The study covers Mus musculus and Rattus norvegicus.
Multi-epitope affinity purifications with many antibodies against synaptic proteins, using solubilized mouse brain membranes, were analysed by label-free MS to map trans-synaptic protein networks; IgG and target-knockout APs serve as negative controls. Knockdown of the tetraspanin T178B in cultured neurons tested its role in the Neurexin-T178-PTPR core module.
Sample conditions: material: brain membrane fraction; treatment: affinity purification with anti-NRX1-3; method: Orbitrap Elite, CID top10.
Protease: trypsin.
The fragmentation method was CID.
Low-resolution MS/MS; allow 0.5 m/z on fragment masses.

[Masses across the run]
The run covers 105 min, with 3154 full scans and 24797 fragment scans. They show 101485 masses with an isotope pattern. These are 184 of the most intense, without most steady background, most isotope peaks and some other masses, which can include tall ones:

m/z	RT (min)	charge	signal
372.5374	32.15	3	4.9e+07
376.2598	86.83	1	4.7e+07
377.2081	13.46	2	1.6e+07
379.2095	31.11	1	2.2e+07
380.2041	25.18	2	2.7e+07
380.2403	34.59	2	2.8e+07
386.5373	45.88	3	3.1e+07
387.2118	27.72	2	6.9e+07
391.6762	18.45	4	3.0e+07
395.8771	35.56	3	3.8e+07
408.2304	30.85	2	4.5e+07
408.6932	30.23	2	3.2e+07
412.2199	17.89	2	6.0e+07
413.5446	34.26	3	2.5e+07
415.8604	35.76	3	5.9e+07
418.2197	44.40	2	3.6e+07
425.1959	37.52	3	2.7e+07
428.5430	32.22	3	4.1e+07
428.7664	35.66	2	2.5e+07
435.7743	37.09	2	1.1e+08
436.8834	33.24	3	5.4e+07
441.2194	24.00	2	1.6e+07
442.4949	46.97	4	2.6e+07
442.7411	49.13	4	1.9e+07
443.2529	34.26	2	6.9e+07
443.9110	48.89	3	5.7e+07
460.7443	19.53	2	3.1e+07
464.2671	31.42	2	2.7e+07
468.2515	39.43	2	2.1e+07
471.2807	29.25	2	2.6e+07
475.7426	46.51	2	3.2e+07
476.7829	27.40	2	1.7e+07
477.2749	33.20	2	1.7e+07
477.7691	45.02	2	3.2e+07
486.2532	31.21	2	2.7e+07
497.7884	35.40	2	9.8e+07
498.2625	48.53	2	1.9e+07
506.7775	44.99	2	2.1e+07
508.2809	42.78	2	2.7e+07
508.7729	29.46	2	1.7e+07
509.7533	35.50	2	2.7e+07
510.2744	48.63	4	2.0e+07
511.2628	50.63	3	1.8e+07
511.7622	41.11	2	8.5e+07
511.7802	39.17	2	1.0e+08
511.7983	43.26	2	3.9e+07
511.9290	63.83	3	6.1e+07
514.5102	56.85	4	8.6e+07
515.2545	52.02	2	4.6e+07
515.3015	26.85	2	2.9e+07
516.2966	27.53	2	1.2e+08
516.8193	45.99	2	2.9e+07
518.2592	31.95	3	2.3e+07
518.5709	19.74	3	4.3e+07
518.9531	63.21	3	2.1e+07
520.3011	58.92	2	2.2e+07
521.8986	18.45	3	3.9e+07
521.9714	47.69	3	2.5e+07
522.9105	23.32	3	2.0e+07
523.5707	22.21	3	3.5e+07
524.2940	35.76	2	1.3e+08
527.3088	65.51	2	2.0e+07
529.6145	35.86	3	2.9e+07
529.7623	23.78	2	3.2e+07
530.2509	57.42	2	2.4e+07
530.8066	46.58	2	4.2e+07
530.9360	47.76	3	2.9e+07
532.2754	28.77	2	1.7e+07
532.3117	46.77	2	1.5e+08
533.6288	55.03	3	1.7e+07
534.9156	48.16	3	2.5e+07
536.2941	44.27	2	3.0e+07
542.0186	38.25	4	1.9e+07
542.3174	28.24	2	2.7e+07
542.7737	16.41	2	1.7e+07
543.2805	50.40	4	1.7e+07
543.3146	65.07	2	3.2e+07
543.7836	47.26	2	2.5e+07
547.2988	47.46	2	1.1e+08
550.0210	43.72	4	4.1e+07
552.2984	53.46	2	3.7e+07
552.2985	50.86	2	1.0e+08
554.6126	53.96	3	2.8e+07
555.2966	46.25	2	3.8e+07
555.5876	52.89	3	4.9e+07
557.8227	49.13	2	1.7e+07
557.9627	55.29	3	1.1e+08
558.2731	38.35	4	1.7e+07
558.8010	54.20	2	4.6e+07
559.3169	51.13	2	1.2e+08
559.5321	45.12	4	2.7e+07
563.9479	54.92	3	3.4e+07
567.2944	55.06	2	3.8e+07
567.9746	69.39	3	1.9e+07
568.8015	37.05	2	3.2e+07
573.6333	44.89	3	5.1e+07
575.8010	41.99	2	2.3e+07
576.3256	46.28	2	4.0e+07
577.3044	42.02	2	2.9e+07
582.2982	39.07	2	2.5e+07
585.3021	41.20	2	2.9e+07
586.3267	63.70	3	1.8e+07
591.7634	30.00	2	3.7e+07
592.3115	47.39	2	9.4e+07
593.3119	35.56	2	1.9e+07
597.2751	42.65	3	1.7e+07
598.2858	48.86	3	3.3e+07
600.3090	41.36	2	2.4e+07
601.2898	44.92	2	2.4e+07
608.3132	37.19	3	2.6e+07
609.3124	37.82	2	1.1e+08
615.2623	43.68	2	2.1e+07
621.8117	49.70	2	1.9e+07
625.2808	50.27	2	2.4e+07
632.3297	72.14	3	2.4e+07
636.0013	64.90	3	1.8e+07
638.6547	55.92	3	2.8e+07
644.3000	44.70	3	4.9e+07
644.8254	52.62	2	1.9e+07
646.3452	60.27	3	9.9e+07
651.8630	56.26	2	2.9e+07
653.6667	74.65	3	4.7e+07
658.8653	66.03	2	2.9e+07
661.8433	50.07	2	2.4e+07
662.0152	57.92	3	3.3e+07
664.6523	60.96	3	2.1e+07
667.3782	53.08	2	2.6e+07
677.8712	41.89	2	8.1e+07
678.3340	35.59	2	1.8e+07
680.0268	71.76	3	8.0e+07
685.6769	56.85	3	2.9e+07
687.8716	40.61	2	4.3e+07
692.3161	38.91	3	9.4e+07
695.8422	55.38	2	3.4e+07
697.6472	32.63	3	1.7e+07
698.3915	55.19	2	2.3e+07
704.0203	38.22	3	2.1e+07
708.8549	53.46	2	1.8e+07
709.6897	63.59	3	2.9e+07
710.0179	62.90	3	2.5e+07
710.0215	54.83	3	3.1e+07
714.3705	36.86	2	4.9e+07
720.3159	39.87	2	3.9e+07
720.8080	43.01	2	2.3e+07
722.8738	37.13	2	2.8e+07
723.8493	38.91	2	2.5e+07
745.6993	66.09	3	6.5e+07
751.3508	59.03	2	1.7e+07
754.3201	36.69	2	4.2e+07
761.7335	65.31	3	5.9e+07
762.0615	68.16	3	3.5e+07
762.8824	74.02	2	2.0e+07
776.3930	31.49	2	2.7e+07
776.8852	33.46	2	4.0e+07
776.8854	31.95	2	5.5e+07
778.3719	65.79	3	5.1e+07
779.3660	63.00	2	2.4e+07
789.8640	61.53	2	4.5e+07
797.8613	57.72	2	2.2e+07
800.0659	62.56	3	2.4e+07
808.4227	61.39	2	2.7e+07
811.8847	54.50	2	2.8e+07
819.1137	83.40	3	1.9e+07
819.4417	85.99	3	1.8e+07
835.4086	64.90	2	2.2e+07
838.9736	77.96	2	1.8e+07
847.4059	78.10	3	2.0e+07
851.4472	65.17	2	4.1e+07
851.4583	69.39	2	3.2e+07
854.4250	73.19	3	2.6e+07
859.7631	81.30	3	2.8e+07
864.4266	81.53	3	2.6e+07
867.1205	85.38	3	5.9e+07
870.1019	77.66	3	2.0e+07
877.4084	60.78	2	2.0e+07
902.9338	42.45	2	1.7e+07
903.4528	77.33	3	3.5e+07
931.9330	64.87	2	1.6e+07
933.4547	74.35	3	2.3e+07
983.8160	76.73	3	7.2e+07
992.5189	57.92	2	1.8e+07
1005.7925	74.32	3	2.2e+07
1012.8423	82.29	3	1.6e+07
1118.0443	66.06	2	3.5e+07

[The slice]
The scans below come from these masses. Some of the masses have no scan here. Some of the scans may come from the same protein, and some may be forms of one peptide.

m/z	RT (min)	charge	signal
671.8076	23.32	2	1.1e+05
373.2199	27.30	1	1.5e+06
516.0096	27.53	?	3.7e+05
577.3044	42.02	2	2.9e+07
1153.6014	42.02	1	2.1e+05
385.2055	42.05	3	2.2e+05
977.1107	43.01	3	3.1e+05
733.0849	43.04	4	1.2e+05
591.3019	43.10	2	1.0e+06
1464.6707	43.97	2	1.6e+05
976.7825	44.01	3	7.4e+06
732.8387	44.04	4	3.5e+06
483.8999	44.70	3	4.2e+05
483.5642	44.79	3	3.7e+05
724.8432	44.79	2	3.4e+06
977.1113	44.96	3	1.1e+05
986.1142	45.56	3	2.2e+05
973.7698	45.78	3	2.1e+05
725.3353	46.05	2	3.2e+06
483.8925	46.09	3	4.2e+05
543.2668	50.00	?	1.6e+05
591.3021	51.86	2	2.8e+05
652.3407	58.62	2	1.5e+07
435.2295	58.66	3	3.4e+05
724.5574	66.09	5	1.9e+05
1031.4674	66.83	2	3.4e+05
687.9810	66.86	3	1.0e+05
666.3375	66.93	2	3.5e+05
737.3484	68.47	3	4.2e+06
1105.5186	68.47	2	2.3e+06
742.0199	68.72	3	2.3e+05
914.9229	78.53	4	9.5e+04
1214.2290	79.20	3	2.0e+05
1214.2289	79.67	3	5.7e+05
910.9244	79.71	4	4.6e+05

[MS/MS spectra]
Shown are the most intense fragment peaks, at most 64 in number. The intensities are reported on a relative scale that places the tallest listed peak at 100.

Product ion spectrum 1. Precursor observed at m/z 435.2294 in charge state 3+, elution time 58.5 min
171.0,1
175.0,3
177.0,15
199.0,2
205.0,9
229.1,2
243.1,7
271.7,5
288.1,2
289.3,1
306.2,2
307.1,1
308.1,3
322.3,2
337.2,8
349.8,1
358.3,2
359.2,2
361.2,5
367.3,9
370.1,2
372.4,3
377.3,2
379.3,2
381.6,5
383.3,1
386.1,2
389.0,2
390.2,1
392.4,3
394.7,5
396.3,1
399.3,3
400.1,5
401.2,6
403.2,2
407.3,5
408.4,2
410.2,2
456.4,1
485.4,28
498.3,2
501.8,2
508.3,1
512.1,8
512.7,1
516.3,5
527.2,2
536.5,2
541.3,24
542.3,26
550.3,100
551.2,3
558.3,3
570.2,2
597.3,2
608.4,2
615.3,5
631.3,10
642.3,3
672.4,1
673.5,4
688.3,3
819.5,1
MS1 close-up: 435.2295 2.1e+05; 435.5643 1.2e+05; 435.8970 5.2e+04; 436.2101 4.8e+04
Marked peaks: y10^2 = 550.3 | y4 = 485.4 | y5 = 542.3 | y10-18^2 = 541.3 | a2 = 177.0 | b6 = 631.3 | b2 = 205.0 | y6^2 = 337.2 | b8-18^2 = 401.2 | y5^2 = 271.7 | y7^2 = 394.7 | b5 = 516.3 | y6 = 673.5 | b4 = 403.2 | y9^2 = 501.8 | b5-18 = 498.3
Suggested sequence: GFPTIDMGPQLK, 99%
Protein: Receptor-type tyrosine-protein phosphatase delta (Ptprd, Q64487) (or a close relative)

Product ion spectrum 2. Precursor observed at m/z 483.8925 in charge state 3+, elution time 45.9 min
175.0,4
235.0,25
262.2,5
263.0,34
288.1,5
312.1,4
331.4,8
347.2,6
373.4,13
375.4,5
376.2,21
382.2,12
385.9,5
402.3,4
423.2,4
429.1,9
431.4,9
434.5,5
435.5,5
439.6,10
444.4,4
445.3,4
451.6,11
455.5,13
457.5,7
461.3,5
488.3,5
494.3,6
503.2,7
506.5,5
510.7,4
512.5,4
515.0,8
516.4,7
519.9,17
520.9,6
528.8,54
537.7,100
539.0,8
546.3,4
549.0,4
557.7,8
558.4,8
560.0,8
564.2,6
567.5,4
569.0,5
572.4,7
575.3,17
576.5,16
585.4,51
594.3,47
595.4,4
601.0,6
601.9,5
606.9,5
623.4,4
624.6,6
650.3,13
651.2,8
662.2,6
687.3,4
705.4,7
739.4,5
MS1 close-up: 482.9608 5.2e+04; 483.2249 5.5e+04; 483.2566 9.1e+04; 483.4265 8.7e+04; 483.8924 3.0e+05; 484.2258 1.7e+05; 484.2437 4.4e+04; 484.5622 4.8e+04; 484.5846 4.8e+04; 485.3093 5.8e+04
Marked peaks: y10^2 = 537.7 | y10-18^2 = 528.8 | y11-18^2 = 585.4 | y11^2 = 594.3 | b2 = 263.0 | a2 = 235.0 | b3 = 376.2 | y5 = 575.3 | y7-18^2 = 373.4 | y7^2 = 382.2 | y8^2 = 439.6 | b8-18^2 = 429.1 | y5-17 = 558.4 | b5 = 572.4 | y6 = 662.2 | y3 = 347.2 | y4 = 461.3 | y1 = 175.0 | b6 = 687.3
Suggested sequence: DFLPVDTSNNN(deam)GR, 90%
Protein: Receptor-type tyrosine-protein phosphatase delta (Ptprd, Q64487)

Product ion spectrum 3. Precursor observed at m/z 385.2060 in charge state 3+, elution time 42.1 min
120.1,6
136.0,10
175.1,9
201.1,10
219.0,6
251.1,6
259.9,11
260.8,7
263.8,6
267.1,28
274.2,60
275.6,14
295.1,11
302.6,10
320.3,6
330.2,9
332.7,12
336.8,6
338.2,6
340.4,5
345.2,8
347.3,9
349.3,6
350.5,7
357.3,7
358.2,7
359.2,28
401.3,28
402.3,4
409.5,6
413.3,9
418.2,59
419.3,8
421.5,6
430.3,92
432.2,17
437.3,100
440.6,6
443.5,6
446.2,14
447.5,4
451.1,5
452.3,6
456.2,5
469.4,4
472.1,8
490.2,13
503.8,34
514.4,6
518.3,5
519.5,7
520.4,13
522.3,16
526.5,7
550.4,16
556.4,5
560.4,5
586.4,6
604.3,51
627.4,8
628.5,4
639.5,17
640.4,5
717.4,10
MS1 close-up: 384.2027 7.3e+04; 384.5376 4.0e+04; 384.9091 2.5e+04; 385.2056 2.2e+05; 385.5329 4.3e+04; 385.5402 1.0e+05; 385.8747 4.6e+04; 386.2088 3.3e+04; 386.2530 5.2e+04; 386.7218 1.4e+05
Marked peaks: y3 = 437.3 | y2 = 274.2 | b6 = 604.3 | b4-18 = 401.3 | b7^2 = 359.2 | y4 = 550.4 | b5 or b9^2 = 490.2 | y5^2 = 332.7 | b6^2 = 302.6 | b7 = 717.4 | imm Y = 136.0 | y1 = 175.1 | y8^2 = 452.3 | b2 = 251.1 | b4-18+i = 402.3
Suggested sequence: YSAPANLYVR, 98%
Protein: Receptor-type tyrosine-protein phosphatase delta (Ptprd, Q64487) (or a close relative)

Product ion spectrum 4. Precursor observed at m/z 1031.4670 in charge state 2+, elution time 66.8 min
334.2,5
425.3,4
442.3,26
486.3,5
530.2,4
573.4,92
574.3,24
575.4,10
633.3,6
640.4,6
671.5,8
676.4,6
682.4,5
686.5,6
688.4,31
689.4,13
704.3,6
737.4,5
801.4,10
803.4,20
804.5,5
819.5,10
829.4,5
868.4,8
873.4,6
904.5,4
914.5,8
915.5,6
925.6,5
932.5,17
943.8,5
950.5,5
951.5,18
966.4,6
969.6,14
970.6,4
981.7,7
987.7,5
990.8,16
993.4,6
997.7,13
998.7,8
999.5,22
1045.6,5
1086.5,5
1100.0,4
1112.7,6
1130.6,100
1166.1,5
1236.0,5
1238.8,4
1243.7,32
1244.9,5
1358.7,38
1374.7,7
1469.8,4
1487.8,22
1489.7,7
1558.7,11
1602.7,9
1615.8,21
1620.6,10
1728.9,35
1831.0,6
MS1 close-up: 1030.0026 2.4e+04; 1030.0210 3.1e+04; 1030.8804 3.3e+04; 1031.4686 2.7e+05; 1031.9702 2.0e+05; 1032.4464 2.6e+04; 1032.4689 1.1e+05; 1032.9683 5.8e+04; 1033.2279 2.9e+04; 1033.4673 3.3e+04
Marked peaks: y10 = 1130.6 | y5 = 573.4 | y12 = 1358.7 | y16 = 1728.9 | y11 = 1243.7 | y6 = 688.4 | y4 = 442.3 | y5+i = 574.3 | y13 = 1487.8 | y15 = 1615.8 | y7 = 803.4 | y8 or b8 = 932.5 | y6+i = 689.4 | y14 = 1558.7 | b14 = 1620.6 | b7 = 819.5 | b7-18 = 801.4 | b14-18 = 1602.7 | b8-18 = 914.5 | b13 = 1489.7 | b12 = 1374.7 | b6 = 704.3 | b8-18+i = 915.5 | a6 = 676.4 | b16 = 1831.0 | y7+i = 804.5 | b2 = 334.2 | y11+i = 1244.9 | b4-18 = 486.3 | y13-18 = 1469.8 | a8 = 904.5 | y4-17 = 425.3
Suggested sequence: WM(ox)LGAEDLTPEDDMPIGR, 95%
Protein: Receptor-type tyrosine-protein phosphatase delta (Ptprd, Q64487)

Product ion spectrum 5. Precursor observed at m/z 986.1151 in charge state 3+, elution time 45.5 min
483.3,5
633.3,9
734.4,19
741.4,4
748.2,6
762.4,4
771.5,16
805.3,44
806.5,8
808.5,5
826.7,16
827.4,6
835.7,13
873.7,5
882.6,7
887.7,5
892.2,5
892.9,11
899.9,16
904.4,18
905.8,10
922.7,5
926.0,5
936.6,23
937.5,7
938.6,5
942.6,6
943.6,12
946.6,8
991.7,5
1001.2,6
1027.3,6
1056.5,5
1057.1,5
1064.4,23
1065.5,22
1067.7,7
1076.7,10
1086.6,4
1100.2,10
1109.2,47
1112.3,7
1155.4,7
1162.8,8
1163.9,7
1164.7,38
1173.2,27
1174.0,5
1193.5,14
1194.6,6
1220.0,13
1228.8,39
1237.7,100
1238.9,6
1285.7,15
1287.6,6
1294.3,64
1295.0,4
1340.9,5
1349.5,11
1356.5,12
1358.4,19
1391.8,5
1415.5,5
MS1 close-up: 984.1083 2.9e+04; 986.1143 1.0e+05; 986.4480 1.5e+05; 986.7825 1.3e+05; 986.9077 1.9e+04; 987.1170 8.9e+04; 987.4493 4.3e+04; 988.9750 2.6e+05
Marked peaks: y22^2 = 1237.7 | y23^2 = 1294.3 | y20^2 = 1109.2 | y8 = 805.3 | y21^2 = 1173.2 | y17^2 = 936.6 | y10 = 1064.4 | y7 = 734.4 | y24^2 = 1358.4 | y9 = 904.4 | y14^2 = 771.5 | y11 = 1193.5 | y15^2 = 835.7 | b22^2 = 1220.0 | y25^3 = 943.6 | y12 = 1356.5 | y16^2 = 892.9 | y24^3 = 905.8 | b19^2 = 1076.7 | y6 = 633.3 | y8+i = 806.5 | b16^2 = 882.6 | b11-17 = 1155.4 | b12 = 1287.6 | b8 = 827.4 | y11+i = 1194.6 | b13 = 1415.5 | b26^2 = 1391.8 | b5 = 483.3
Suggested sequence: GALQIEQSEESDQGKYEC(cam)VATNS(fo)AGTR, 55% or GALQIEQSEESDQGKYEC(cam)VATNSAGT(fo)R, 25%
Localization is not certain.
Protein: Receptor-type tyrosine-protein phosphatase delta (Ptprd, Q64487)

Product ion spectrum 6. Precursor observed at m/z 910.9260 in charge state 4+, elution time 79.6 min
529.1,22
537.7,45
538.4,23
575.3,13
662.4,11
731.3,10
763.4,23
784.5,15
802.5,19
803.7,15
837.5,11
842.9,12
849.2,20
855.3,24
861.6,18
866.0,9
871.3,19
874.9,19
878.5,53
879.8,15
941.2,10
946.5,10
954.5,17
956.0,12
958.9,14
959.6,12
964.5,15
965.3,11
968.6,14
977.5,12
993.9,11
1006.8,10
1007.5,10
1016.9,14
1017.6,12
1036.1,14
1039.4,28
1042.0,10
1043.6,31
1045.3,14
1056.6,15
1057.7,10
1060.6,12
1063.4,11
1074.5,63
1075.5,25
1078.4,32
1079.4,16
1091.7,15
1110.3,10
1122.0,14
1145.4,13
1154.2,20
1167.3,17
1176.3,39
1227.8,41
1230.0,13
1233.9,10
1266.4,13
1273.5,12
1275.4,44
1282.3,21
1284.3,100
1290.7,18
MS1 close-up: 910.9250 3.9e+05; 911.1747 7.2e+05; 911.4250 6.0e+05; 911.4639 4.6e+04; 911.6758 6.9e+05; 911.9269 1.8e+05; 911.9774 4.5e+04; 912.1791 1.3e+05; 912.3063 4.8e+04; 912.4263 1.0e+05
Against scan 2, this peptide measures about 2191.02 Da heavier. The peaks in common include scan 2's y5, y6 and y10^2.
Marked peaks: b23^2 = 1284.3 | y10 = 1074.5 | y8 = 878.5 | y10^2 = 537.7 | b23-18^2 = 1275.4 | b22^2 = 1227.8 | y20^2 = 1176.3 | b11 = 1078.4 | y10+i = 1075.5 | y7 = 763.4 | y22^2 = 1282.3 | b21^2 = 1154.2 | b8-18 = 802.5 | b11+i = 1079.4 | b10 = 964.5 | y5 = 575.3 | y16^2 = 956.0 | y9 = 977.5 | y6 = 662.4 | y18^2 = 1063.4 | b10+i = 965.3 | y17^2 = 1006.8 | y21^2 = 1233.9 | b17^2 = 866.0
Suggested sequence: TATMLC(cam)AASGNPDPEITWFKDFLPVDTSNNN(deam)GR, 70% or TATMLC(cam)AASGNPDPEITWFKDFLPVDTSNN(deam)NGR, 15% or TATMLC(cam)AASGNPDPEITWFKDFLPVDTSN(deam)NNGR, 15%
Localization is not certain.
Protein: Receptor-type tyrosine-protein phosphatase delta (Ptprd, Q64487)

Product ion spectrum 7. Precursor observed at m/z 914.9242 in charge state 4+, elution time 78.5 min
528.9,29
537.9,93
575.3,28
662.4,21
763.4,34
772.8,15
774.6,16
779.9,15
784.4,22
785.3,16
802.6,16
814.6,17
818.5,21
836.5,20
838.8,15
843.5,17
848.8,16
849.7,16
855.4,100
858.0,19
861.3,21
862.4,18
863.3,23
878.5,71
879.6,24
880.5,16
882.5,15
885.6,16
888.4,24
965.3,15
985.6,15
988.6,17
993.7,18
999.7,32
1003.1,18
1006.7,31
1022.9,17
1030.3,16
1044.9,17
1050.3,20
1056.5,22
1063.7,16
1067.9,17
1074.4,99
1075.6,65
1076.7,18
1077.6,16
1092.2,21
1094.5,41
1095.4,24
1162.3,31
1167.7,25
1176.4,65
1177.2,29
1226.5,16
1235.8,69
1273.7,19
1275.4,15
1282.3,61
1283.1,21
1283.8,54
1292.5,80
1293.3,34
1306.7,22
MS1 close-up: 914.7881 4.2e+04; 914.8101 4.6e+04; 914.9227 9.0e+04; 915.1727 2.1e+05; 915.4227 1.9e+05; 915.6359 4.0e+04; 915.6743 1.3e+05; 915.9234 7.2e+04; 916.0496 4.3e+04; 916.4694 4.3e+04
Relative to scan 2, the neutral mass is about 2207.01 Da heavier. Recurring here: scan 2's y5, y6 and y10^2.
Marked peaks: y22^3 = 855.4 | y10 = 1074.4 | y10^2 = 537.9 | b23^2 = 1292.5 | y8 = 878.5 | b22^2 = 1235.8 | y10+i = 1075.6 | y20^2 = 1176.4 | y22^2 = 1282.3 | b11 = 1094.5 | y7 = 763.4 | y17^2 = 1006.7 | b21^2 or y31^3 = 1162.3 | y5 = 575.3 | b11+i = 1095.4 | y8+i = 879.6 | y10-18 = 1056.5 | b13 = 1306.7 | y8-17 = 861.3 | y6 = 662.4 | b8 = 836.5 | b16-18^2 = 814.6
Suggested sequence: TATM(ox)LC(cam)AASGNPDPEITWFKDFLPVDTSNNN(deam)GR, 65% or TATM(ox)LC(cam)AASGNPDPEITWFKDFLPVDTSNN(deam)NGR, 10% or TATM(ox)LC(cam)AASGNPDPEITWFKDFLPVDTSN(deam)NNGR, 10%
Localization is not certain.
Protein: Receptor-type tyrosine-protein phosphatase delta (Ptprd, Q64487)

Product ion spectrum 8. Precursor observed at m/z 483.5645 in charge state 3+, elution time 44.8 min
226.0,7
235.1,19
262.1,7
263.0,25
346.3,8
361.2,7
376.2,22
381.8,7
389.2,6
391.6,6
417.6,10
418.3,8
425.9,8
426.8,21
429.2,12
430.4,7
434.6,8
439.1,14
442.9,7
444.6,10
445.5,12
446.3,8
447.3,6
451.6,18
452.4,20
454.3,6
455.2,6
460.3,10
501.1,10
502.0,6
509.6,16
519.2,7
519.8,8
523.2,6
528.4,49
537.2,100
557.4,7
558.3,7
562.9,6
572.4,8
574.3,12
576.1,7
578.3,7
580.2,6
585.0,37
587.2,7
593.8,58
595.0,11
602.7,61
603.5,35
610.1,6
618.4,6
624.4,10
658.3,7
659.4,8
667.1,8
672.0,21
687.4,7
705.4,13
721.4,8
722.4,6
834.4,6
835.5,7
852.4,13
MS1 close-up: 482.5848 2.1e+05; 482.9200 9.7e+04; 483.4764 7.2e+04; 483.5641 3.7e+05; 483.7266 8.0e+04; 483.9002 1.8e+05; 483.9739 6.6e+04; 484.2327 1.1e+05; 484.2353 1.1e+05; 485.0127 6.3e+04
Compared with scan 2, this peptide measures about 0.98 Da lighter. Shared peaks include scan 2's b2, b3, b5, b6, y7^2, y8^2 and y11^2.
Marked peaks: y10^2 = 537.2 | y11^2 = 593.8 | y10-18^2 = 528.4 | y11-18^2 = 585.0 | b2 = 263.0 | b3 = 376.2 | a2 = 235.1 | y8^2 = 439.1 | y5 = 574.3 | b8-18^2 = 429.2 | y4 = 460.3 | b5 = 572.4 | y3 = 346.3 | b6 = 687.4 | y7^2 = 381.8
Suggested sequence: DFLPVDTSNNNGR, 99%
Protein: Receptor-type tyrosine-protein phosphatase delta (Ptprd, Q64487)

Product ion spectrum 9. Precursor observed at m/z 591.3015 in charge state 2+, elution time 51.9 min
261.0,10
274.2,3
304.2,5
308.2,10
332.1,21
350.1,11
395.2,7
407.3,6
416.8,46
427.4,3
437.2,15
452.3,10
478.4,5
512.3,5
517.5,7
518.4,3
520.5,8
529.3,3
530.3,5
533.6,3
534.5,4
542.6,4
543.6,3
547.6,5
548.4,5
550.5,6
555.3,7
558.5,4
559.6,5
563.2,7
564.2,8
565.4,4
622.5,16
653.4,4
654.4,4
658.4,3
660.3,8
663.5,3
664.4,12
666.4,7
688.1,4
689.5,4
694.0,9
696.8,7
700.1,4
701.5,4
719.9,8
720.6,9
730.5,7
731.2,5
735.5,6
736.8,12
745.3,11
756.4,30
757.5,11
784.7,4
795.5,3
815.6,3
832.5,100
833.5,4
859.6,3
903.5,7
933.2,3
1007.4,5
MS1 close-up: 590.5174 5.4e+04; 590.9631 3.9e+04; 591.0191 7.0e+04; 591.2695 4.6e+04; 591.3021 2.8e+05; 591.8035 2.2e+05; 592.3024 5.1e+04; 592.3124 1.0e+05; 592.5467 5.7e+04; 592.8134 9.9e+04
Against scan 3, this peptide measures about 27.99 Da heavier. The peaks in common include scan 3's y2, y3, y4 and y8^2. Moved by the same mass: that scan's b7 to 745.3.
Marked peaks: y7 = 832.5 | y7^2 = 416.8 | b3-18 = 332.1 | y3 = 437.2 | y5 = 664.4 | b3 = 350.1 | b7 = 745.3 | y8^2 = 452.3 | b2-18 = 261.0 | y8 = 903.5 | y6 = 735.5 | y4 = 550.5 | y7+i = 833.5 | y2 = 274.2
Suggested sequence: (fo)-YSAPANLYVR, 75% or YS(fo)APANLYVR, 15%
Localization is not certain.
Protein: Receptor-type tyrosine-protein phosphatase delta (Ptprd, Q64487) (or a close relative)

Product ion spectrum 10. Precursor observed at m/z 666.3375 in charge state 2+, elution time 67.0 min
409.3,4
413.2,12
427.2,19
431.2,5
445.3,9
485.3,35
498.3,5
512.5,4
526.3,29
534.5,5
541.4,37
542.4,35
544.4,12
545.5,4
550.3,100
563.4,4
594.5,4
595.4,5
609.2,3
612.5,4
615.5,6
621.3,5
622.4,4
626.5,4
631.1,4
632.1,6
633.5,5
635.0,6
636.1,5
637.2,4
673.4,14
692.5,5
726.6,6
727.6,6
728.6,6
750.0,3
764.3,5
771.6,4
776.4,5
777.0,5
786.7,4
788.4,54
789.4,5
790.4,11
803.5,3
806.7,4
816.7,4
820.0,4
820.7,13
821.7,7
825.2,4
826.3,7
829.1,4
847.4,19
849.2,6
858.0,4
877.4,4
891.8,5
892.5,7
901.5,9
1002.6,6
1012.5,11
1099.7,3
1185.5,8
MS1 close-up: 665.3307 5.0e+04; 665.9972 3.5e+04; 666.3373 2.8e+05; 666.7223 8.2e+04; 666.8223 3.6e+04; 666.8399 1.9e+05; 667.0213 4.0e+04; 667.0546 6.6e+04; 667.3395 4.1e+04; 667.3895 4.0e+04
Against scan 1, this peptide measures about 27.99 Da heavier. The peaks in common include that scan's y4, y5, y6 and y10^2. Moved by the same mass: scan 1's b4 to 431.2, b5 to 544.4.
Marked peaks: y10^2 = 550.3 | y7 = 788.4 | y10-18^2 = 541.4 | y4 = 485.3 | y5 = 542.4 | b5-18 = 526.3 | b8 = 847.4 | y6 = 673.4 | b4-18 = 413.2 | b5 = 544.4 | b7 = 790.4 | y8 = 901.5 | b11 = 1185.5 | y9 = 1002.6 | b4 = 431.2 | y7+i = 789.4 | b5+i = 545.5 | y10 = 1099.7
Suggested sequence: (fo)-GFPTIDMGPQLK, 85%
Protein: Receptor-type tyrosine-protein phosphatase delta (Ptprd, Q64487) (or a close relative)

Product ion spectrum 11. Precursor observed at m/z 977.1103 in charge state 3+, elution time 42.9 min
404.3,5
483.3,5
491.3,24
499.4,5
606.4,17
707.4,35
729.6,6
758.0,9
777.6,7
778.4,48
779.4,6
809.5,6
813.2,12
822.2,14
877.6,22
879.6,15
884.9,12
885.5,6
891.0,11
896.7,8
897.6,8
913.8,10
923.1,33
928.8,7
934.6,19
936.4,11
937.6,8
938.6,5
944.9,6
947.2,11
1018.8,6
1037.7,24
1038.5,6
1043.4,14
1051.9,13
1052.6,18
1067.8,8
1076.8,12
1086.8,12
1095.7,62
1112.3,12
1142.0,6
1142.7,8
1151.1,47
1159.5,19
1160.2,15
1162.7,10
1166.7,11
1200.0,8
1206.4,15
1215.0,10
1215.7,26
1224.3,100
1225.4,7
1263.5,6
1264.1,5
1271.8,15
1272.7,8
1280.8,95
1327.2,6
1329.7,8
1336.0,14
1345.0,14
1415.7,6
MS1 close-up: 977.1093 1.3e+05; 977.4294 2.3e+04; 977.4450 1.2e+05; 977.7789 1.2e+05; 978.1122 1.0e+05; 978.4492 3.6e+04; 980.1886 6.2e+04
Marked peaks: y22^2 = 1224.3 | y23^2 = 1280.8 | y20^2 = 1095.7 | y8 = 778.4 | y7 = 707.4 | y17^2 = 923.1 | y5 = 491.3 | y10 = 1037.7 | y9 = 877.6 | y25^3 = 934.6 | y21^2 = 1159.5 | y6 = 606.4 | y23-18^2 = 1271.8 | y16^2 = 879.6 | y24^2 = 1345.0 | y15^2 = 822.2 | y19^2 = 1051.9 | y20-18^2 = 1086.8 | b19^2 = 1076.8 | b20^2 = 1112.3 | b17^2 = 947.2 | y11 = 1166.7 | b21^2 = 1162.7 | y14^2 = 758.0 | b19-18^2 = 1067.8 | y12 = 1329.7 | y13^2 = 729.6 | b13 = 1415.7 | b8-18 = 809.5 | y10+i = 1038.5 | y8+i = 779.4 | y4 = 404.3 | b5 = 483.3
Suggested sequence: GALQIEQSEESDQGKYEC(cam)VATN(deam)SAGTR, 98%
Protein: Receptor-type tyrosine-protein phosphatase delta (Ptprd, Q64487)

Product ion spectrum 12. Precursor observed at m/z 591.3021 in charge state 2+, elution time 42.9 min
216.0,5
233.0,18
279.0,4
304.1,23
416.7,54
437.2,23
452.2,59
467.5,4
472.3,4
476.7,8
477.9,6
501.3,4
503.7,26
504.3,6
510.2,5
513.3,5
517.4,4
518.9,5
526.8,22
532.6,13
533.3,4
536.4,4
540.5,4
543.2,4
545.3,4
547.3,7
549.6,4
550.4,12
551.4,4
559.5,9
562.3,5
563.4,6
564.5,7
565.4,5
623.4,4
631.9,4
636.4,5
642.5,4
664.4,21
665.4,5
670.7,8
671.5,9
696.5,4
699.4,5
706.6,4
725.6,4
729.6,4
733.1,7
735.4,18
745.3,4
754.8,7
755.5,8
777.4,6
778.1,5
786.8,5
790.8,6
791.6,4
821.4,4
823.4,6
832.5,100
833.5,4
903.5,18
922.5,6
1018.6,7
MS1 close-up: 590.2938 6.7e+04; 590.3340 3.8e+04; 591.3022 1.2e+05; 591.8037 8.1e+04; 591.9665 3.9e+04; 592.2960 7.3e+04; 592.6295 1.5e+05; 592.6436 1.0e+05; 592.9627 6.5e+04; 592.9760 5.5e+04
Marked peaks: no assignments
Suggested sequence: unidentified

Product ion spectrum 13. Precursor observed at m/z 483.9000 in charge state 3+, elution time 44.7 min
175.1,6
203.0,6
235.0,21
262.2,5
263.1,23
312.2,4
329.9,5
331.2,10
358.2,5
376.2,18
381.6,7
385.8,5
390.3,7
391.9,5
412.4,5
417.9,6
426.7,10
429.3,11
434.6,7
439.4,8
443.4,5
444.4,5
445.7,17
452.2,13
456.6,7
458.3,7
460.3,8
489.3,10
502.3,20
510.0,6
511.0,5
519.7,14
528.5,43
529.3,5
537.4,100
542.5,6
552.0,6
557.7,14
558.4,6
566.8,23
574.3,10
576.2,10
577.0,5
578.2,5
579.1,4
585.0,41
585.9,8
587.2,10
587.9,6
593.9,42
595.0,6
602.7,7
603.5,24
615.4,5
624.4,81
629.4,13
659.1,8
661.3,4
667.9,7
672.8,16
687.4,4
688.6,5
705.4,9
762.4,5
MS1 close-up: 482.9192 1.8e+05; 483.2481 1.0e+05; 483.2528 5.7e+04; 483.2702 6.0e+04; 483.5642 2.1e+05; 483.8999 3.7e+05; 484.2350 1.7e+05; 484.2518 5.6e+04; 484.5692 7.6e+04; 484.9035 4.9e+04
Marked peaks: y10^2 = 537.4 | y10-18^2 = 528.5 | y11^2 = 593.9 | y11-18^2 = 585.0 | b2 = 263.1 | a2 = 235.0 | b3 = 376.2 | b8-18^2 = 429.3 | y6^2 = 331.2 | y5 = 574.3 | y4 = 460.3 | y1 = 175.1 | y7 = 762.4 | b3-18 = 358.2 | y6 = 661.3 | b6 = 687.4
Suggested sequence: DFLPVDTSNNNGR with an M+1 precursor, 99%
Protein: Receptor-type tyrosine-protein phosphatase delta (Ptprd, Q64487)

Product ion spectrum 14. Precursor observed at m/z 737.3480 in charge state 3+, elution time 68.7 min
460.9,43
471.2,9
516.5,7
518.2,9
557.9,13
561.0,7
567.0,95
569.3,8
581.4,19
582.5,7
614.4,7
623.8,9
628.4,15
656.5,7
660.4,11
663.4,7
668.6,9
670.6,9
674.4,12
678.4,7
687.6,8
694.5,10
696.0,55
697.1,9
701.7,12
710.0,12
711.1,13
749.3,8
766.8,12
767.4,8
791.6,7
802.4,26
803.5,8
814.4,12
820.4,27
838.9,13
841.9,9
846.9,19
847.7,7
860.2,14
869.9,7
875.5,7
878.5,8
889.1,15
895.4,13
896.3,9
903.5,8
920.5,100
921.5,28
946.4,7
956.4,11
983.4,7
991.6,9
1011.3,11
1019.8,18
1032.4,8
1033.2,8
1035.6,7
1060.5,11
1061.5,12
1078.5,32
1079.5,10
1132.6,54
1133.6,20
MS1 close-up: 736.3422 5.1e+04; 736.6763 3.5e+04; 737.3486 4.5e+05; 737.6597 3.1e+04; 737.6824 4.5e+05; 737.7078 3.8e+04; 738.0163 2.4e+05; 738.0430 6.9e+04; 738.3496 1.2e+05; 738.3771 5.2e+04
Marked peaks: y7 = 920.5 | y9^2 = 567.0 | y12^2 = 696.0 | y9 = 1132.6 | y7^2 = 460.9 | b11 = 1078.5 | y7+i = 921.5 | b8 = 820.4 | y9+i = 1133.6 | y15^2 = 846.9 | y4 = 581.4 | y14^2 = 766.8 | b11-18 = 1060.5 | b14^2 or y5 = 694.5 | b11+i = 1079.5 | y10^2 = 623.8 | b5 = 518.2 | b7 = 749.3 | b19^2 = 1032.4 | b6 = 678.4 | y8 = 1035.6 | b10-18 = 946.4 | y4+i = 582.5
Suggested sequence: TATMLC(cam)AASGNPDPEITWFK, 99%
Protein: Receptor-type tyrosine-protein phosphatase delta (Ptprd, Q64487) (or a close relative)

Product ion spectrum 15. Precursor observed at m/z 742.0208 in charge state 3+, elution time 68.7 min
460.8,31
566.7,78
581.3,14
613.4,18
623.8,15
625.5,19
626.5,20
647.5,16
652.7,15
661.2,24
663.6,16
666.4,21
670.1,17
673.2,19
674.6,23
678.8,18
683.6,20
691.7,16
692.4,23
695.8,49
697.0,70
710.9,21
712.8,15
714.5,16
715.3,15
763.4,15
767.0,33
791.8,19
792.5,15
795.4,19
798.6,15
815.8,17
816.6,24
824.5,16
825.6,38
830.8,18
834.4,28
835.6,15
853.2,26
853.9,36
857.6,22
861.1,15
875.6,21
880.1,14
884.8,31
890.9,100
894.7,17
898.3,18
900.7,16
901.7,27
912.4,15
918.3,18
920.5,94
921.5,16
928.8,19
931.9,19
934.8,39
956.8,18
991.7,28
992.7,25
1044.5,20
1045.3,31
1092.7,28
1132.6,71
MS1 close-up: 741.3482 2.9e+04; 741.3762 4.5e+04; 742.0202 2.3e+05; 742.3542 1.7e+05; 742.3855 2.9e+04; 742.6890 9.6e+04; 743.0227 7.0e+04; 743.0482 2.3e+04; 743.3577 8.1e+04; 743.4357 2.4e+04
Marked peaks: y7 = 920.5 | y9 = 1132.6 | y12^2 = 695.8 | y15^2 = 853.9 | y14^2 = 767.0 | y7^2 = 460.8 | b8 = 834.4 | b6 or b14-18^2 = 692.4 | y10^2 = 623.8 | b8+i = 835.6 | y11^2 or b13^2 = 652.7 | b7 = 763.4 | y4 = 581.3
Suggested sequence: TATMLC(pam)AASGNPDPEITWFK, 40%
Protein: Receptor-type tyrosine-protein phosphatase delta (Ptprd, Q64487) (or a close relative), if the peptide is right

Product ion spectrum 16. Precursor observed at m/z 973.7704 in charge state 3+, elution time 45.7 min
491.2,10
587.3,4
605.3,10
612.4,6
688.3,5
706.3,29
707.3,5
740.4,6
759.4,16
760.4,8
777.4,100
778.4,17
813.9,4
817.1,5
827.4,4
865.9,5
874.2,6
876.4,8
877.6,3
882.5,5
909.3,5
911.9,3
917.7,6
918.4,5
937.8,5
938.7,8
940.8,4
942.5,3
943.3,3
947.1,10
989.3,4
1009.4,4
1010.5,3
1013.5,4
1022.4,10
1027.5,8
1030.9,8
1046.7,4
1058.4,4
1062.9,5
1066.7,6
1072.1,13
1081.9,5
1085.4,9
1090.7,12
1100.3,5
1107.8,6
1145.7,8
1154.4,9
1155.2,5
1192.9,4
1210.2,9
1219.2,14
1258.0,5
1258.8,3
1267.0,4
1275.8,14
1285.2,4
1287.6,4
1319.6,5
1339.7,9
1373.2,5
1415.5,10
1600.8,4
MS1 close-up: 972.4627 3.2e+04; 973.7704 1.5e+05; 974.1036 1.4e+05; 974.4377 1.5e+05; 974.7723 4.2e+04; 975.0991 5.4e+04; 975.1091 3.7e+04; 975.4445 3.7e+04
Compared with scan 11, this peptide measures about 10.02 Da lighter. Shared peaks include scan 11's b13, b17^2 and y5. Shifted by that mass, divided by the ion's charge: that scan's b19^2 to 1072.1, y10 to 1027.5, y12 to 1319.6, y20^2 to 1090.7, y21^2 to 1154.4.
Marked peaks: y8 = 777.4 | y7 = 706.3 | y8+i = 778.4 | y8-18 = 759.4 | y23^2 = 1275.8 | y22^2 = 1219.2 | b19^2 = 1072.1 | y20^2 = 1090.7 | b17^2 = 947.1 | y6 = 605.3 | b18^2 = 1022.4 | y5 = 491.2 | b13 = 1415.5 | y22-18^2 = 1210.2 | b10 = 1085.4 | y21^2 = 1154.4 | y24^2 = 1339.7 | y9 = 876.4 | y10 = 1027.5 | b7 = 740.4 | b6 = 612.4 | b26^2 = 1373.2 | b16^2 = 882.5 | y7-18 = 688.3 | y12 = 1319.6 | y7+i = 707.3 | y6-18 = 587.3 | b12 = 1287.6 | y10-18 = 1009.4 | b15 = 1600.8 | b8 = 827.4 | y9+i = 877.6
Suggested sequence: GALQIEQSEESDQGKYEC(triox)VATNSAGTR, 90%
Protein: Receptor-type tyrosine-protein phosphatase delta (Ptprd, Q64487)

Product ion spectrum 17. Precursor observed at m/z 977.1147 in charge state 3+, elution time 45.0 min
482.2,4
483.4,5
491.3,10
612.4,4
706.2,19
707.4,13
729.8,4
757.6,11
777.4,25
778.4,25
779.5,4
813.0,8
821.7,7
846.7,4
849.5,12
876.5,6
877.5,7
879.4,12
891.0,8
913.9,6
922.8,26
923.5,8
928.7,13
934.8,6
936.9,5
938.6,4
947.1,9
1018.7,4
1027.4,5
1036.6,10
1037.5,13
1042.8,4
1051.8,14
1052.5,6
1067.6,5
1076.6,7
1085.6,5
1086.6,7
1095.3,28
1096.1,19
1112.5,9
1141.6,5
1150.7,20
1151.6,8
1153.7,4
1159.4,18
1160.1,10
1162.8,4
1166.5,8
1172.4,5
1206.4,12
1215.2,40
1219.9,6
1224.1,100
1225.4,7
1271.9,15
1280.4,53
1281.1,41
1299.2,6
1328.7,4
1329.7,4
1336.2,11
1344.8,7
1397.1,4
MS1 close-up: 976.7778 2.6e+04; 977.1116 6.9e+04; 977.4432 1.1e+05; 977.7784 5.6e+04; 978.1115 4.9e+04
The same precursor as scan 11, but 2 min later. Recurring here: that scan's y16^2, y17^2, y19^2, y20^2, y21^2, y22^2, y23^2 and y24^2.
Marked peaks: y22^2 = 1224.1 | y23^2 = 1280.4 | y22-18^2 = 1215.2 | y20^2 = 1095.3 | y17^2 = 922.8 | y8 = 778.4 | y21-18^2 = 1150.7 | y21^2 = 1159.4 | y19^2 = 1051.8 | y10 = 1037.5 | y16^2 = 879.4 | y5 = 491.3 | b17^2 = 947.1 | y11 = 1166.5 | y24^2 = 1344.8 | y9 = 877.5 | b19^2 = 1076.6 | b24^2 = 1299.2 | b10 = 1085.6 | b11 = 1172.4 | b5 = 483.4 | b21^2 = 1162.8 | b6 = 612.4 | y8+i = 779.5
Suggested sequence: GALQIEQSEESDQGKYEC(cam)VATN(deam)SAGTR, 75% or GALQIEQSEESDQ(deam)GKYEC(cam)VATNSAGTR, 10%
Localization is not certain.
Protein: Receptor-type tyrosine-protein phosphatase delta (Ptprd, Q64487)

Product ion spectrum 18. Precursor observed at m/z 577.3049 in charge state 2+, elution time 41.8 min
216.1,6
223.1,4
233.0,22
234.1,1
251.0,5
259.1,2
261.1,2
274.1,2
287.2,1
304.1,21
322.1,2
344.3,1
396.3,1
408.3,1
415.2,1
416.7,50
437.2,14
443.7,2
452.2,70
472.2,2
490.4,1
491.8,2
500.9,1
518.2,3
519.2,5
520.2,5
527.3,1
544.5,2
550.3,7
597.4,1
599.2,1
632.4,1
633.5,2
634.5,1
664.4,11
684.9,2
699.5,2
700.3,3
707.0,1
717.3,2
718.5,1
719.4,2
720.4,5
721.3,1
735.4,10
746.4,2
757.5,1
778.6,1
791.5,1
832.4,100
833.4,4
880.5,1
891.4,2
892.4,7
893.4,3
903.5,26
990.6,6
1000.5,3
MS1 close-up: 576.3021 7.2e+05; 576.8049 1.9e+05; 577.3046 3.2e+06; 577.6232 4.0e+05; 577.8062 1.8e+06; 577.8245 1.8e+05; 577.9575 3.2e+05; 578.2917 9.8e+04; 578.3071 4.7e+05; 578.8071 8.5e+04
The same neutral mass as scan 3, in a different charge state and at about the same time. The peaks in common include that scan's b2, b7, y2, y3, y4 and y8^2.
Marked peaks: y7 = 832.4 | y8^2 = 452.2 | y7^2 = 416.7 | y8 = 903.5 | b2-18 = 233.0 | b3-18 = 304.1 | y3 = 437.2 | y5 = 664.4 | y6 = 735.4 | y4 = 550.3 | y9 = 990.6 | b2 = 251.0 | a2 = 223.1 | y7+i = 833.4 | b7-17 = 700.3 | b7 = 717.3 | y2 = 274.1 | b3 = 322.1
Suggested sequence: YSAPANLYVR, 99%
Protein: Receptor-type tyrosine-protein phosphatase delta (Ptprd, Q64487) (or a close relative)

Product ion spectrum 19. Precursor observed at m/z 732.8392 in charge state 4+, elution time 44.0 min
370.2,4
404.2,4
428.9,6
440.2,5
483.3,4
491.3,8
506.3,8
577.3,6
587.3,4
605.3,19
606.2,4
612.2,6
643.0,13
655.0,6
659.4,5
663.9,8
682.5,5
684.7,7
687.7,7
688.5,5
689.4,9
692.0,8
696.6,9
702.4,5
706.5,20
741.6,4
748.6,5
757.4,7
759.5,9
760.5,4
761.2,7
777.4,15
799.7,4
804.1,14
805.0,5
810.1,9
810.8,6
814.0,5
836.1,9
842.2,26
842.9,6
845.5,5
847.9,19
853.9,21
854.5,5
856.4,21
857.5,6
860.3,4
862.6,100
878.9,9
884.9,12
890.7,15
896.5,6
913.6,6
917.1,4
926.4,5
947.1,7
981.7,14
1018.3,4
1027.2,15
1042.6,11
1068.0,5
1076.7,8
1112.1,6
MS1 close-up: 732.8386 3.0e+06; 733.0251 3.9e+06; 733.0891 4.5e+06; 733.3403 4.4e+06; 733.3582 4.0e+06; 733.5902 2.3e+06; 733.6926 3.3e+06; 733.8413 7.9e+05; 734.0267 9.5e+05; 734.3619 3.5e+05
Compared with scan 11, this peptide measures about 0.98 Da lighter. Shared peaks include that scan's b5, b17^2, b19^2, b20^2, y4 and y5.
Marked peaks: y23^3 = 853.9 | y7 = 706.5 | y6 = 605.3 | y8 = 777.4 | b18^2 = 1027.2 | y19-18^2 = 1042.6 | y16^2 = 878.9 | y8-18 = 759.5 | b19^2 = 1076.7 | y5 = 491.3 | y14^2 = 757.4 | b17^2 = 947.1 | b20^2 = 1112.1 | b5 = 483.3 | b4 = 370.2 | y4 = 404.2 | y6+i = 606.2
Suggested sequence: GALQIEQSEESDQGKYEC(cam)VATNSAGTR, 99%
Protein: Receptor-type tyrosine-protein phosphatase delta (Ptprd, Q64487)

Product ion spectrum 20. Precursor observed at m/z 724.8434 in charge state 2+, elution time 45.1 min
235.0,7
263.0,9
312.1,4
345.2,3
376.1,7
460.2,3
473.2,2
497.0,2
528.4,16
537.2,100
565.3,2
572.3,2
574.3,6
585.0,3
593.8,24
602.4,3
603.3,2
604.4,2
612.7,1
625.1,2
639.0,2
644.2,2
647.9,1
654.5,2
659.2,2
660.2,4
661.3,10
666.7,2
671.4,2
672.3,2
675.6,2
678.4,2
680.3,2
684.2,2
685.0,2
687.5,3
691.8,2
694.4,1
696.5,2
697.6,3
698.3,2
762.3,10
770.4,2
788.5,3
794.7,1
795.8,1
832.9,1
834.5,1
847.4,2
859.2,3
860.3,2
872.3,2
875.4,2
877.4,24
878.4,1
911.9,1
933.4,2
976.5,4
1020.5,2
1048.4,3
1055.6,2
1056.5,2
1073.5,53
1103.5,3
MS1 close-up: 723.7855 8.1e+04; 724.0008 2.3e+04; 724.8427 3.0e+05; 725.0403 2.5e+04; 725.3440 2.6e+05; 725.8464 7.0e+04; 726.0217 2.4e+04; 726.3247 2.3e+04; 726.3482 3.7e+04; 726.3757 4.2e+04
Same neutral mass as scan 8, in a different charge state and at about the same time. Recurring here: scan 8's b2, b3, b5, y4, y5, y10^2 and y11^2.
Marked peaks: y10^2 = 537.2 | y10 = 1073.5 | y11^2 = 593.8 | y8 = 877.4 | y10-18^2 = 528.4 | y7 = 762.3 | y6 = 661.3 | b2 = 263.0 | b3 = 376.1 | y5 = 574.3 | y9 = 976.5 | b7 = 788.5 | b10 = 1103.5 | y4 = 460.2 | b5 = 572.3 | b8 = 875.4 | b7-18 = 770.4 | b4 = 473.2 | y10-17 = 1056.5 | y8+i = 878.4
Suggested sequence: DFLPVDTSNNNGR, 99%
Protein: Receptor-type tyrosine-protein phosphatase delta (Ptprd, Q64487)

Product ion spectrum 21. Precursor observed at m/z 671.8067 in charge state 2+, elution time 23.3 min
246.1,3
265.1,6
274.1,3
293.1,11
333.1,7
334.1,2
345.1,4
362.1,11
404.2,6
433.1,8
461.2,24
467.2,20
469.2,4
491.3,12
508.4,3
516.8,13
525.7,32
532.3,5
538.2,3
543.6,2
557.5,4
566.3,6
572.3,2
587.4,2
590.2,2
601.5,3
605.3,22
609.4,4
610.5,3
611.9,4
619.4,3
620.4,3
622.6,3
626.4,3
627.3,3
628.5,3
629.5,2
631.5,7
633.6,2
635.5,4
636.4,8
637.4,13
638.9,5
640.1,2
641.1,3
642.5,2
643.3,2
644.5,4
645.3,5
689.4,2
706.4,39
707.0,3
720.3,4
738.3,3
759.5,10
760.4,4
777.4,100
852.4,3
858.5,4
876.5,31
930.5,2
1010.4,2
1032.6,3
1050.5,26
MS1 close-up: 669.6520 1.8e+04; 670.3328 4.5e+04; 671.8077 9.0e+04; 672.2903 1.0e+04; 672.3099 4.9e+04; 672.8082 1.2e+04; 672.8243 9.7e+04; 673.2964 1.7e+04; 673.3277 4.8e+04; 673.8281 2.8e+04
Relative to scan 19, the neutral mass is about 1585.73 Da lighter. Recurring here: that scan's y4, y5, y6, y7 and y8.
Marked peaks: y8 = 777.4 | y7 = 706.4 | y10^2 = 525.7 | y9 = 876.5 | y10 = 1050.5 | y6 = 605.3 | b3 = 467.2 | y10-18^2 = 516.8 | b5 = 637.4 | y5 = 491.3 | b2 = 293.1 | y8-18 = 759.5 | y3 = 333.1 | b4 = 566.3 | a2 = 265.1 | y4 = 404.2 | a5 = 609.4 | y9-18 = 858.5 | b6-18 = 720.3 | b7 = 852.4 | a4 = 538.2 | b6 = 738.3 | y10-18 = 1032.6 | b9 = 1010.4 | y6-18 = 587.4
Suggested sequence: YEC(pam)VATNSAGTR, 90%
Protein: Receptor-type tyrosine-protein phosphatase delta (Ptprd, Q64487) (or a close relative)

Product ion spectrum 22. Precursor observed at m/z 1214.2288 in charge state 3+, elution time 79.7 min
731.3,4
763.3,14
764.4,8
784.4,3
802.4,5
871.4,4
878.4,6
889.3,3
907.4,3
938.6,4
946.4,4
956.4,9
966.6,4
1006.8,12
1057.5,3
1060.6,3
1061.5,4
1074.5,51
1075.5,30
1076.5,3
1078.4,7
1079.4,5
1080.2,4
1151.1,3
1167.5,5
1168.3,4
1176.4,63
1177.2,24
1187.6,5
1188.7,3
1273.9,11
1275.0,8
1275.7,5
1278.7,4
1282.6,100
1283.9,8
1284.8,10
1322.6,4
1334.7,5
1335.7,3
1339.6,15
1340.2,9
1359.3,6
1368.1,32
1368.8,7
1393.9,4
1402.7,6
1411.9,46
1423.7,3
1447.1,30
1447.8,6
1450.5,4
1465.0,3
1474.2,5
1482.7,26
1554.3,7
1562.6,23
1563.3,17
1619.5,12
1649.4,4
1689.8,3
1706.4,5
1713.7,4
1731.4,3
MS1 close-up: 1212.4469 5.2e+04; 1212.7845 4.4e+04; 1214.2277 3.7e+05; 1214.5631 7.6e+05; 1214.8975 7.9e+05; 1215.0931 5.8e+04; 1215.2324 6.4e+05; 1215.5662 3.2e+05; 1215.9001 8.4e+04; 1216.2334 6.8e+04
Against scan 14, this peptide measures about 1430.64 Da heavier. Shared peaks include that scan's b11. Shifted by that mass, divided by the ion's charge: that scan's y7^2 to 1176.4 (y20^2 here), y10^2 to 1339.6 (y23^2 here), y15^2 to 1562.6 (y28^2 here).
Marked peaks: y20^2 = 1176.4 | y10 = 1074.5 | y24^2 = 1368.1 | y26^2 = 1447.1 | y10+i = 1075.5 | y28^2 = 1562.6 | y23^2 = 1339.6 | y7 = 763.3 | y17^2 = 1006.8 | y16^2 = 956.4 | y7+i = 764.4 | b11 = 1078.4 | y8 = 878.4 | b8-18 = 802.4 | b11+i = 1079.4 | y11 = 1187.6 | y12 = 1334.7 | b10-18 = 946.4 | b11-17 = 1061.5 | b7-18 = 731.3 | b9-18 = 889.3 | b9 = 907.4 | y11+i = 1188.7 | y12+i = 1335.7
Suggested sequence: TATMLC(cam)AASGNPDPEITWFKDFLPVDTSNNN(deam)GR, 60% or TATMLC(cam)AASGNPDPEITWFKDFLPVDTSN(deam)NNGR, 15% or TATMLC(cam)AASGNPDPEITWFKDFLPVDTSNN(deam)NGR, 15%
Localization is not certain.
Protein: Receptor-type tyrosine-protein phosphatase delta (Ptprd, Q64487)

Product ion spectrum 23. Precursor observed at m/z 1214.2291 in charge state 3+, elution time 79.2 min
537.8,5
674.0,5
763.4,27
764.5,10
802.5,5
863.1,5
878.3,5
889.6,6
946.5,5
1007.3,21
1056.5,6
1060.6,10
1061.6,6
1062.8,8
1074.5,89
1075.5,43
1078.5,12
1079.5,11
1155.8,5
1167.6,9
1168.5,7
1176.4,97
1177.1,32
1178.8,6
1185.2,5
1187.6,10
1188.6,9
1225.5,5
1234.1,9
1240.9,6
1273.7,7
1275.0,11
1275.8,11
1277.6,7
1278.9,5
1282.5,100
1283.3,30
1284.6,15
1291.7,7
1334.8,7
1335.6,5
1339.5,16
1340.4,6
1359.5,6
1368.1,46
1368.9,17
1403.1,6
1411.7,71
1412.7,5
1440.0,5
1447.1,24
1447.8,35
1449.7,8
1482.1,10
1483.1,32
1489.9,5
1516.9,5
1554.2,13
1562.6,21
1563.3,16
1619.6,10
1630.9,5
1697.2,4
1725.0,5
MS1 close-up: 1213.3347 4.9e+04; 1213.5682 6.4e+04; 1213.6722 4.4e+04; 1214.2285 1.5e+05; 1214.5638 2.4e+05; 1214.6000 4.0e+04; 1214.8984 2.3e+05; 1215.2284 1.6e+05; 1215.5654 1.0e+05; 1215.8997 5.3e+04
Against scan 14, this peptide measures about 1430.64 Da heavier. The peaks in common include that scan's b11. Moved by the same mass, divided by the ion's charge: that scan's y7^2 to 1176.4 (y20^2 here), y9^2 to 1282.5 (y22^2 here), y10^2 to 1339.5 (y23^2 here), y14^2 to 1482.1 (y27^2 here), y15^2 to 1562.6 (y28^2 here).
Marked peaks: y22^2 = 1282.5 | y20^2 = 1176.4 | y10 = 1074.5 | y24^2 = 1368.1 | y10+i = 1075.5 | y7 = 763.4 | y26^2 = 1447.1 | y28^2 = 1562.6 | y23^2 = 1339.5 | b23^2 = 1284.6 | b11 = 1078.5 | b23-18^2 = 1275.0 | y11 = 1187.6 | b11-18 = 1060.6 | y27^2 = 1482.1 | y7+i = 764.5 | y21^2 = 1234.1 | y11+i = 1188.6 | y13 = 1449.7 | y12 = 1334.8 | y10-18 = 1056.5 | y8 = 878.3 | b10-18 = 946.5 | y15^2 = 863.1 | b8-18 = 802.5 | y10^2 = 537.8 | b26^2 = 1440.0
Suggested sequence: TATMLC(cam)AASGNPDPEITWFKDFLPVDTSNNN(deam)GR, 65% or TATMLC(cam)AASGNPDPEITWFKDFLPVDTSN(deam)NNGR, 15% or TATMLC(cam)AASGNPDPEITWFKDFLPVDTSNN(deam)NGR, 15%
Localization is not certain.
Protein: Receptor-type tyrosine-protein phosphatase delta (Ptprd, Q64487)

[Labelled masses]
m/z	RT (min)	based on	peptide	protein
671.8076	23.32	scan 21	YEC(pam)VATNSAGTR	Ptprd (or a close relative)
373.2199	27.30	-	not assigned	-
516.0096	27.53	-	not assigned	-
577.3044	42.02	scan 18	YSAPANLYVR	Ptprd (or a close relative)
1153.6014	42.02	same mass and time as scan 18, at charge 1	YSAPANLYVR	Ptprd (or a close relative)
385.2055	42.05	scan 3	YSAPANLYVR	Ptprd (or a close relative)
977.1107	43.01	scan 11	GALQIEQSEESDQGKYEC(cam)VATN(deam)SAGTR	Ptprd
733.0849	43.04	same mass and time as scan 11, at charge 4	GALQIEQSEESDQGKYEC(cam)VATN(deam)SAGTR	Ptprd
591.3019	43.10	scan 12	not assigned	-
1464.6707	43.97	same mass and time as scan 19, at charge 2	GALQIEQSEESDQGKYEC(cam)VATNSAGTR	Ptprd
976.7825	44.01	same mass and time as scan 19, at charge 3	GALQIEQSEESDQGKYEC(cam)VATNSAGTR	Ptprd
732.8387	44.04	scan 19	GALQIEQSEESDQGKYEC(cam)VATNSAGTR	Ptprd
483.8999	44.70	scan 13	DFLPVDTSNNNGR with an M+1 precursor	Ptprd
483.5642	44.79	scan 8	DFLPVDTSNNNGR	Ptprd
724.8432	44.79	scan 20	DFLPVDTSNNNGR	Ptprd
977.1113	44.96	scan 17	GALQIEQSEESDQGKYEC(cam)VATN(deam)SAGTR (site uncertain)	Ptprd
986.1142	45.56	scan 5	GALQIEQSEESDQGKYEC(cam)VATNS(fo)AGTR (site uncertain)	Ptprd
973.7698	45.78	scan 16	GALQIEQSEESDQGKYEC(triox)VATNSAGTR	Ptprd
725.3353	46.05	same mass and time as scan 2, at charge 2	DFLPVDTSNNN(deam)GR	Ptprd
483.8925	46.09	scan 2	DFLPVDTSNNN(deam)GR	Ptprd
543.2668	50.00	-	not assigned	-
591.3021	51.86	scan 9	(fo)-YSAPANLYVR (site uncertain)	Ptprd (or a close relative)
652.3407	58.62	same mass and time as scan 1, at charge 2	GFPTIDMGPQLK	Ptprd (or a close relative)
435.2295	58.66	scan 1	GFPTIDMGPQLK	Ptprd (or a close relative)
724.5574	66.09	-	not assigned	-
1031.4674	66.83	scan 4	WM(ox)LGAEDLTPEDDMPIGR	Ptprd
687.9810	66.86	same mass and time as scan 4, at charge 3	WM(ox)LGAEDLTPEDDMPIGR	Ptprd
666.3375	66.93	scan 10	(fo)-GFPTIDMGPQLK	Ptprd (or a close relative)
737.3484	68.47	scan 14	TATMLC(cam)AASGNPDPEITWFK	Ptprd (or a close relative)
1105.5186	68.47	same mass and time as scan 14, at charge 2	TATMLC(cam)AASGNPDPEITWFK	Ptprd (or a close relative)
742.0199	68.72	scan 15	TATMLC(pam)AASGNPDPEITWFK (only a guess)	Ptprd (or a close relative), if the peptide is right
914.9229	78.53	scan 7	TATM(ox)LC(cam)AASGNPDPEITWFKDFLPVDTSNNN(deam)GR (site uncertain)	Ptprd
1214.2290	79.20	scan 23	TATMLC(cam)AASGNPDPEITWFKDFLPVDTSNNN(deam)GR (site uncertain)	Ptprd
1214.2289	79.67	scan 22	TATMLC(cam)AASGNPDPEITWFKDFLPVDTSNNN(deam)GR (site uncertain)	Ptprd
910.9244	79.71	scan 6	TATMLC(cam)AASGNPDPEITWFKDFLPVDTSNNN(deam)GR (site uncertain)	Ptprd

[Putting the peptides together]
- Scans 1, 2, 3, 4, 5, 6, 7, 8, 9, 10, 11, 13, 14, 16, 17, 18, 19, 20, 21, 22 and 23: 8 peptides of Receptor-type tyrosine-protein phosphatase delta (Ptprd, Q64487). These scans cover residues 124-135, 142-174, 190-226 and 269-286 of its 1912 residues. 4 of the peptides could also come from a close relative. Scan 15 may belong here too.